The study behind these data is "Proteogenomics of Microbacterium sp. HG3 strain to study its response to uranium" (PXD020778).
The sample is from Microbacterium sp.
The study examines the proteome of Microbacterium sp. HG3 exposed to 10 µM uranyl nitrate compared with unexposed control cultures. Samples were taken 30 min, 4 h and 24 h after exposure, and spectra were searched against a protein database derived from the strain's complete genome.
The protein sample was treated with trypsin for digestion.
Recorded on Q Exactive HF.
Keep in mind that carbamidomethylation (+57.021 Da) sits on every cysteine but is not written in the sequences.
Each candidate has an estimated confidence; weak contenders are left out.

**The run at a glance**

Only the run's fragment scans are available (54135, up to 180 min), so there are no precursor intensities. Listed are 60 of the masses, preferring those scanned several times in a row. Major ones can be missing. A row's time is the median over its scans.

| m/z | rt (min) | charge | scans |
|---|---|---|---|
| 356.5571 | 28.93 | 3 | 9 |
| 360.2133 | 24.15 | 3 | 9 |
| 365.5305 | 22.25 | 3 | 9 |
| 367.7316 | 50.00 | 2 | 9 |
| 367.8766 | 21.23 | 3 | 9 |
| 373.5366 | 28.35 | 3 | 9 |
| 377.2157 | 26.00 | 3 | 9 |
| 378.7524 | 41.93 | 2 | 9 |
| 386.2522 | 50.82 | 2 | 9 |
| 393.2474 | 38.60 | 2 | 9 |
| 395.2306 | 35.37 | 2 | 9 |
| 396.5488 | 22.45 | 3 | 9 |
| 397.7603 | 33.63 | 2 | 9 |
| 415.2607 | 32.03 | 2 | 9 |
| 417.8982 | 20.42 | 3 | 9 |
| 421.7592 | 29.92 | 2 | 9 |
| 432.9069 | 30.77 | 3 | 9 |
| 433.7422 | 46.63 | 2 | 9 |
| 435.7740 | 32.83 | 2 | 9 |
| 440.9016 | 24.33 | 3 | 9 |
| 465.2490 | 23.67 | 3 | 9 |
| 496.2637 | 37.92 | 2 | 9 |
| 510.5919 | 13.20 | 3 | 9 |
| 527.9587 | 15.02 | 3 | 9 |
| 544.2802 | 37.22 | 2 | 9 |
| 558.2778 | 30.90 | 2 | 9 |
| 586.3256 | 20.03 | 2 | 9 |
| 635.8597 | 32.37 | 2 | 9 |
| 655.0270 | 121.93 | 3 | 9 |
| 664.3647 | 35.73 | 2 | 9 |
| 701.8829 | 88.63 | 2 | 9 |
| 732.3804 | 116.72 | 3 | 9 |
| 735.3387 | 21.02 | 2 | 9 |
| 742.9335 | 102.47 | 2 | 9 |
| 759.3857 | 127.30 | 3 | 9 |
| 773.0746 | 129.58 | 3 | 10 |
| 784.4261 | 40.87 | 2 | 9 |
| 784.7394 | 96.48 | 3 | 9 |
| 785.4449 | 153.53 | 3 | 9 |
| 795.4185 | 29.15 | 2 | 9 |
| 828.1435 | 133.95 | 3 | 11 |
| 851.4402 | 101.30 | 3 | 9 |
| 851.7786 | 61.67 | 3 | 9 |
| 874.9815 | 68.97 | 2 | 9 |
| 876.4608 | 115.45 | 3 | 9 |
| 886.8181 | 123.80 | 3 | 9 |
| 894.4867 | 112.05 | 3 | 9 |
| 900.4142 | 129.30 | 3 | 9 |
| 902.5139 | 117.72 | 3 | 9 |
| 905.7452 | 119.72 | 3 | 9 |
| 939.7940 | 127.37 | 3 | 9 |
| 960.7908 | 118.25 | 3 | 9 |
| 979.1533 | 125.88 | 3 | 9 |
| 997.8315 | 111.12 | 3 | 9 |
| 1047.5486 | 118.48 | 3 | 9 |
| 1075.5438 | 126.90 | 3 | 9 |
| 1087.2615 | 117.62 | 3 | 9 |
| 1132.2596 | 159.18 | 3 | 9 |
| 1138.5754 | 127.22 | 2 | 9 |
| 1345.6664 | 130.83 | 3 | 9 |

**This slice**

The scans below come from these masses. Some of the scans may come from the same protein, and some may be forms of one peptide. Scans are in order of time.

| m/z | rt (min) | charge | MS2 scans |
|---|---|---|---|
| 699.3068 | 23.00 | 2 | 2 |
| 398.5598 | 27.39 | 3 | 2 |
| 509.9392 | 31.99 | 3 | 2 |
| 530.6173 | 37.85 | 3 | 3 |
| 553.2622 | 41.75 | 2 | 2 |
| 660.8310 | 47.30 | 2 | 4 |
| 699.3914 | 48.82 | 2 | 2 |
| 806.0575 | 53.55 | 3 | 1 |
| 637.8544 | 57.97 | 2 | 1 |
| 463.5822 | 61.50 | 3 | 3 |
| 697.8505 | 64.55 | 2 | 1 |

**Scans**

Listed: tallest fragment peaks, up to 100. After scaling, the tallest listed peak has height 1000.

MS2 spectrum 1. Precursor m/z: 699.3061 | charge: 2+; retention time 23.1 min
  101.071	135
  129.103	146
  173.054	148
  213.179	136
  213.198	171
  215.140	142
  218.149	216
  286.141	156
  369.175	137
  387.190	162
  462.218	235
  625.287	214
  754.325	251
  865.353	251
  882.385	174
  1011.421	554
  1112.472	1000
Peptide matches: {"GDITEQEYDEAK": 0.99}
Protein: Multifunctional oxoglutarate decarboxylase/oxoglutarate dehydrogenase thiamine pyrophosphate-binding subunit/dihydrolipoyllysine-residue succinyltransferase subunit (NMQ05_11185, A0ACD4B2P6, Microbacterium maritypicum)
Peak annotations:
  101.07 imm Q
  129.10 y(1)-H2O
  173.05 b(2)
  215.14 internal IT
  218.15 y(2)
  286.14 b(3)
  369.18 b(4)-H2O
  387.19 b(4)
  462.22 y(4)
  625.29 y(5)
  754.33 y(6)
  865.35 y(7)-NH3
  882.39 y(7)
  1011.42 y(8)
  1112.47 y(9)

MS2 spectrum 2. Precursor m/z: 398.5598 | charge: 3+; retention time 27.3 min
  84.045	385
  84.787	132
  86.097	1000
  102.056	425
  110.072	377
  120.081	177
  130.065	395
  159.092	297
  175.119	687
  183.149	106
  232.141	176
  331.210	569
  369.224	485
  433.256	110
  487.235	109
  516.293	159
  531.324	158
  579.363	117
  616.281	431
Peptide matches: {"RLYTESLVGR": 0.99}
Protein: Multifunctional oxoglutarate decarboxylase/oxoglutarate dehydrogenase thiamine pyrophosphate-binding subunit/dihydrolipoyllysine-residue succinyltransferase subunit (NMQ05_11185, A0ACD4B2P6, Microbacterium maritypicum)
Peak annotations:
  84.05 imm E-H2O
  86.10 imm L/I
  102.06 imm E
  175.12 y(1)
  232.14 y(2)
  331.21 y(3)
  433.26 b(3)
  516.29 b(4)-H2O
  531.32 y(5)

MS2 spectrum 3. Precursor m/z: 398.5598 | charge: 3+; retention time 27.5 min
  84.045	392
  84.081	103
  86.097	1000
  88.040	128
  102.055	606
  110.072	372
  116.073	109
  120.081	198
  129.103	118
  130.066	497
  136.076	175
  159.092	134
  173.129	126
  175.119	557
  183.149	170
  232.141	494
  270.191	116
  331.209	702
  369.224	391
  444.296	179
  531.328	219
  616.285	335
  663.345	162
The same precursor as scan 2 and at about the same time. The peaks in common include scan 2's y(1), y(2), y(3) and y(5).
Peptide matches: {"RLYTESLVGR": 0.99}
Protein: Multifunctional oxoglutarate decarboxylase/oxoglutarate dehydrogenase thiamine pyrophosphate-binding subunit/dihydrolipoyllysine-residue succinyltransferase subunit (NMQ05_11185, A0ACD4B2P6, Microbacterium maritypicum)
Peak annotations:
  84.05 imm E-H2O
  86.10 imm L/I
  102.06 imm E
  136.08 imm Y
  175.12 y(1)
  232.14 y(2)
  270.19 b(2)
  331.21 y(3)
  444.30 y(4)
  531.33 y(5)
  663.35 b(5)

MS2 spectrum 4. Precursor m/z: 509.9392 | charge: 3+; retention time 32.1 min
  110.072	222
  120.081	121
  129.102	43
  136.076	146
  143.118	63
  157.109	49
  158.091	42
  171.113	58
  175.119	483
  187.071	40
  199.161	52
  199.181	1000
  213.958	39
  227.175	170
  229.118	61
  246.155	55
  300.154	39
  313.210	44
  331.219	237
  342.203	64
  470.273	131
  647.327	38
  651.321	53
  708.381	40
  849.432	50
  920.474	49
Peptide matches: {"LLDAVGASHFADRR": 0.90}
Peak annotations:
  110.07 imm H
  120.08 imm F
  143.12 internal AV-CO
  157.11 y(1)-H2O
  158.09 y(1)-NH3
  171.11 internal AV
  175.12 y(1)
  187.07 internal DA
  199.18 a(2)
  227.18 b(2)
  229.12 internal LD
  300.15 internal LDA
  313.21 y(2)-H2O
  331.22 y(2)
  342.20 b(3)
  647.33 y(5)-NH3
  651.32 y(12) 2+

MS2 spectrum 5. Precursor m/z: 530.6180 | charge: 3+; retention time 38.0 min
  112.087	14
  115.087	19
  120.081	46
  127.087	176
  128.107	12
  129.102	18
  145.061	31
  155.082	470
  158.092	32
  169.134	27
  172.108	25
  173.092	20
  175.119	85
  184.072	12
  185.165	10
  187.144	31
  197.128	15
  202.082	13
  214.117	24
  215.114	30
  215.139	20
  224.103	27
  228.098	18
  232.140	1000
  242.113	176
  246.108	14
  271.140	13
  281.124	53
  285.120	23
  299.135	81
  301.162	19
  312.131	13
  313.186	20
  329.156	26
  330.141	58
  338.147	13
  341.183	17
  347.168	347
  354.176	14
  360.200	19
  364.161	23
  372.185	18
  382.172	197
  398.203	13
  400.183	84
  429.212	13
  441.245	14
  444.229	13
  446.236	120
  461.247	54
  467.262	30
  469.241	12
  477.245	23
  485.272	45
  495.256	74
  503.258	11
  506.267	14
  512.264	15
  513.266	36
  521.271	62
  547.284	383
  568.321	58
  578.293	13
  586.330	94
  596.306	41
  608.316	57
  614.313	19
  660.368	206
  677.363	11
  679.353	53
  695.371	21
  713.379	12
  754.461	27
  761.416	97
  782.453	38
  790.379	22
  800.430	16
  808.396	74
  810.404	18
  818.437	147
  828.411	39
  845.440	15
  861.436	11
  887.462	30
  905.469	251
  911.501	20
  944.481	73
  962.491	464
Peptide matches: {"LRGATSPVEAFTQGR": 0.99}
Protein: Multifunctional oxoglutarate decarboxylase/oxoglutarate dehydrogenase thiamine pyrophosphate-binding subunit/dihydrolipoyllysine-residue succinyltransferase subunit (NMQ05_11185, A0ACD4B2P6, Microbacterium maritypicum)
Peak annotations:
  112.09 imm R-NH3
  120.08 imm F
  127.09 b(2)-NH3 2+
  158.09 y(1)-NH3
  175.12 y(1)
  215.11 y(2)-NH3
  232.14 y(2)
  360.20 y(3)
  461.25 y(4)
  568.32 b(6)-H2O
  586.33 b(6)
  608.32 y(5)
  679.35 y(6)
  754.46 a(8)
  782.45 b(8)
  790.38 y(7)-H2O
  808.40 y(7)
  911.50 b(9)

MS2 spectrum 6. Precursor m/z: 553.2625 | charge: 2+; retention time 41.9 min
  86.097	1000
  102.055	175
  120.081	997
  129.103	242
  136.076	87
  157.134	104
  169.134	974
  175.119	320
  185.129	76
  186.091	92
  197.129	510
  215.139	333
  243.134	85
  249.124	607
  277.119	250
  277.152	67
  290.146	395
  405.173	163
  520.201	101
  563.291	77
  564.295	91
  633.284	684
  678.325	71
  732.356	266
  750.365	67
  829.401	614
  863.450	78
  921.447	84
Peptide matches: {"FEPVLDDDR": 0.50, "FEPVIDDDR": 0.50}
Protein: Multifunctional oxoglutarate decarboxylase/oxoglutarate dehydrogenase thiamine pyrophosphate-binding subunit/dihydrolipoyllysine-residue succinyltransferase subunit (NMQ05_11185, A0ACD4B2P6, Microbacterium maritypicum)
Peak annotations (top candidate):
  86.10 imm L/I
  102.06 imm E
  120.08 imm F
  169.13 internal PV-CO
  175.12 y(1)
  197.13 internal PV
  249.12 a(2)
  277.12 b(2)
  290.15 y(2)
  405.17 y(3)
  520.20 y(4)
  633.28 y(5)
  732.36 y(6)
  829.40 y(7)

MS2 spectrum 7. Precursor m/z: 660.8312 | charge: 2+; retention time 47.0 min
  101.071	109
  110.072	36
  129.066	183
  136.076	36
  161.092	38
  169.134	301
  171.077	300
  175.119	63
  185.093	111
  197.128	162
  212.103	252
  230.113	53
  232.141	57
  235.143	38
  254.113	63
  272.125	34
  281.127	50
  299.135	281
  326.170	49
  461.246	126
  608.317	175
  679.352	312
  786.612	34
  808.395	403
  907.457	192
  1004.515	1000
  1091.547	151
Against scan 5, this peptide measures about 269.18 Da lighter. Recurring here: scan 5's y(1), y(2), y(4), y(5), y(6) and y(7).
Peptide matches: {"GATSPVEAFTQGR": 0.99}
Protein: Multifunctional oxoglutarate decarboxylase/oxoglutarate dehydrogenase thiamine pyrophosphate-binding subunit/dihydrolipoyllysine-residue succinyltransferase subunit (NMQ05_11185, A0ACD4B2P6, Microbacterium maritypicum)
Peak annotations:
  101.07 a(2)
  129.07 b(2)
  169.13 internal PV-CO
  175.12 y(1)
  185.09 internal SP
  197.13 internal PV
  212.10 b(3)-H2O
  230.11 b(3)
  232.14 y(2)
  299.14 b(4)-H2O
  326.17 internal PVE
  461.25 y(4)
  608.32 y(5)
  679.35 y(6)
  808.40 y(7)
  907.46 y(8)
  1004.52 y(9)
  1091.55 y(10)

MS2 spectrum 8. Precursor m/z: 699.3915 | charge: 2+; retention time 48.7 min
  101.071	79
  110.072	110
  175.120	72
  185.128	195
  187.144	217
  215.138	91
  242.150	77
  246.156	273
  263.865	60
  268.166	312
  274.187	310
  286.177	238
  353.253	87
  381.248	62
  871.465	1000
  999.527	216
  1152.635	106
Peptide matches: {"LATIQPSIANDVR": 0.99}
Protein: Aspartate aminotransferase family protein (NMQ05_13280, A0ACD4B3J6, Microbacterium maritypicum)
Peak annotations:
  101.07 imm Q
  175.12 y(1)
  185.13 b(2)
  187.14 internal TI-CO
  215.14 internal TI
  242.15 internal IQ
  268.17 b(3)-H2O
  274.19 y(2)
  286.18 b(3)
  381.25 b(4)-H2O
  871.47 y(8)
  999.53 y(9)

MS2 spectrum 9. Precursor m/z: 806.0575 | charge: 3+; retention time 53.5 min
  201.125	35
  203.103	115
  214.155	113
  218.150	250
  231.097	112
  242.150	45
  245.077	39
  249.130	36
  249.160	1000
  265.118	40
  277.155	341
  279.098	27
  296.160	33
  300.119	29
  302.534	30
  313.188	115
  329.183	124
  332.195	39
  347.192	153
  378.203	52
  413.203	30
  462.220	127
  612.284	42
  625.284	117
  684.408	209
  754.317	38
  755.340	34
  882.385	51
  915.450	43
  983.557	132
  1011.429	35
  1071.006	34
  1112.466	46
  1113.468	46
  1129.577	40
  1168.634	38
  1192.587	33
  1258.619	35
Against scan 1, the neutral mass is about 1018.55 Da heavier. Shared peaks include scan 1's y(2), y(4), y(5), y(7), y(8) and y(9).
Peptide matches: {"LYTESLVGRGDITEQEYDEAK": 0.99}
Protein: Multifunctional oxoglutarate decarboxylase/oxoglutarate dehydrogenase thiamine pyrophosphate-binding subunit/dihydrolipoyllysine-residue succinyltransferase subunit (NMQ05_11185, A0ACD4B2P6, Microbacterium maritypicum)
Peak annotations:
  201.13 y(2)-NH3
  203.10 internal TE-CO
  218.15 y(2)
  231.10 internal TE
  245.08 internal DE
  249.16 a(2)
  265.12 internal YT
  277.16 b(2)
  279.10 internal YD
  329.18 y(3)-H2O
  347.19 y(3)
  378.20 b(3)
  462.22 y(4)
  625.28 y(5)
  882.39 y(7)
  1011.43 y(8)
  1112.47 y(9)
  1113.47 y(9) isotope

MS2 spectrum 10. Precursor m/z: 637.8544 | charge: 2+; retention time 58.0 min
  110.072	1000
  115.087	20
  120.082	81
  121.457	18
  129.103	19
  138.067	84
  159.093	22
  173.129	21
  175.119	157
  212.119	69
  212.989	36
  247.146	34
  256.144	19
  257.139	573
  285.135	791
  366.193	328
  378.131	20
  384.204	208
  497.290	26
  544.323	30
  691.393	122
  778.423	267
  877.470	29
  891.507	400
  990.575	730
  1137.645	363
Peptide matches: {"HFVISFGGGVVR": 0.99}
Peak annotations:
  110.07 imm H
  120.08 imm F
  175.12 y(1)
  247.15 internal FV
  257.14 a(2)
  285.14 b(2)
  384.20 b(3)
  497.29 b(4)
  544.32 y(6)
  691.39 y(7)
  778.42 y(8)
  891.51 y(9)
  990.58 y(10)
  1137.65 y(11)

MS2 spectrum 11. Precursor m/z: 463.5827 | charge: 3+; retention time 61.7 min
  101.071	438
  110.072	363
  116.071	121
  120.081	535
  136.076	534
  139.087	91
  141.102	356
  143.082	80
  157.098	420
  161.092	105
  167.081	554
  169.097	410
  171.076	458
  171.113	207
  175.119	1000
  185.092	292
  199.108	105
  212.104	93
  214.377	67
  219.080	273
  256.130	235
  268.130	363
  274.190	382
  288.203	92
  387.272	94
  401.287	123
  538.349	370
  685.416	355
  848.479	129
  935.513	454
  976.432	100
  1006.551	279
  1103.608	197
Peptide matches: {"PSTPASYFHLLR": 0.99}
Protein: Multifunctional oxoglutarate decarboxylase/oxoglutarate dehydrogenase thiamine pyrophosphate-binding subunit/dihydrolipoyllysine-residue succinyltransferase subunit (NMQ05_11185, A0ACD4B2P6, Microbacterium maritypicum)
Peak annotations:
  110.07 imm H
  120.08 imm F
  136.08 imm Y
  141.10 internal PA-CO
  157.10 a(2)
  167.08 b(2)-H2O
  169.10 internal PA
  171.11 internal TP-CO
  175.12 y(1)
  185.09 b(2)
  199.11 internal TP
  256.13 internal PAS
  268.13 b(3)-H2O
  288.20 y(2)
  401.29 y(3)
  538.35 y(4)
  685.42 y(5)
  848.48 y(6)
  935.51 y(7)
  1006.55 y(8)
  1103.61 y(9)

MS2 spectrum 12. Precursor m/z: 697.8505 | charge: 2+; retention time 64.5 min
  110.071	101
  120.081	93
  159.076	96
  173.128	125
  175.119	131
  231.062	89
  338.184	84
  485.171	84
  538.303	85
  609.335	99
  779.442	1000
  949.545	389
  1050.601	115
Peptide matches: {"DDNTGIGLATVYR": 0.99}
Peak annotations:
  159.08 internal TG
  175.12 y(1)
  231.06 b(2)
  338.18 y(2)
  485.17 b(5)-H2O
  538.30 y(4)
  609.34 y(5)
  779.44 y(7)
  949.55 y(9)
  1050.60 y(10)

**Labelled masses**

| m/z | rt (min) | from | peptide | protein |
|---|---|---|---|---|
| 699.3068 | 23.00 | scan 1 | GDITEQEYDEAK | Multifunctional oxoglutarate decarboxylase/oxoglutarate dehydrogenase thiamine pyrophosphate-binding subunit/dihydrolipoyllysine-residue succinyltransferase subunit (A0ACD4B2P6) |
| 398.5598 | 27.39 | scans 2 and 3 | RLYTESLVGR | Multifunctional oxoglutarate decarboxylase/oxoglutarate dehydrogenase thiamine pyrophosphate-binding subunit/dihydrolipoyllysine-residue succinyltransferase subunit (A0ACD4B2P6) |
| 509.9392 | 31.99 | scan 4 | LLDAVGASHFADRR | - |
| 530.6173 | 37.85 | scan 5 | LRGATSPVEAFTQGR | Multifunctional oxoglutarate decarboxylase/oxoglutarate dehydrogenase thiamine pyrophosphate-binding subunit/dihydrolipoyllysine-residue succinyltransferase subunit (A0ACD4B2P6) |
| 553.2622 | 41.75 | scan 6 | FEPVLDDDR (I or L uncertain) | Multifunctional oxoglutarate decarboxylase/oxoglutarate dehydrogenase thiamine pyrophosphate-binding subunit/dihydrolipoyllysine-residue succinyltransferase subunit (A0ACD4B2P6) |
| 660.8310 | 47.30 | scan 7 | GATSPVEAFTQGR | Multifunctional oxoglutarate decarboxylase/oxoglutarate dehydrogenase thiamine pyrophosphate-binding subunit/dihydrolipoyllysine-residue succinyltransferase subunit (A0ACD4B2P6) |
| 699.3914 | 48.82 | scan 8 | LATIQPSIANDVR | Aspartate aminotransferase family protein (A0ACD4B3J6) |
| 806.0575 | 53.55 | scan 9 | LYTESLVGRGDITEQEYDEAK | Multifunctional oxoglutarate decarboxylase/oxoglutarate dehydrogenase thiamine pyrophosphate-binding subunit/dihydrolipoyllysine-residue succinyltransferase subunit (A0ACD4B2P6) |
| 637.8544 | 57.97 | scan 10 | HFVISFGGGVVR | - |
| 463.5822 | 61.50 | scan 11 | PSTPASYFHLLR | Multifunctional oxoglutarate decarboxylase/oxoglutarate dehydrogenase thiamine pyrophosphate-binding subunit/dihydrolipoyllysine-residue succinyltransferase subunit (A0ACD4B2P6) |
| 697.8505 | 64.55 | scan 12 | DDNTGIGLATVYR | - |

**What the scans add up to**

- Scans 1, 2, 3, 5, 6, 7, 9 and 11: 7 peptides of Multifunctional oxoglutarate decarboxylase/oxoglutarate dehydrogenase thiamine pyrophosphate-binding subunit/dihydrolipoyllysine-residue succinyltransferase subunit (NMQ05_11185, A0ACD4B2P6, Microbacterium maritypicum). These scans cover residues 783-804, 1048-1059 and 1081-1104 of its 1228 residues.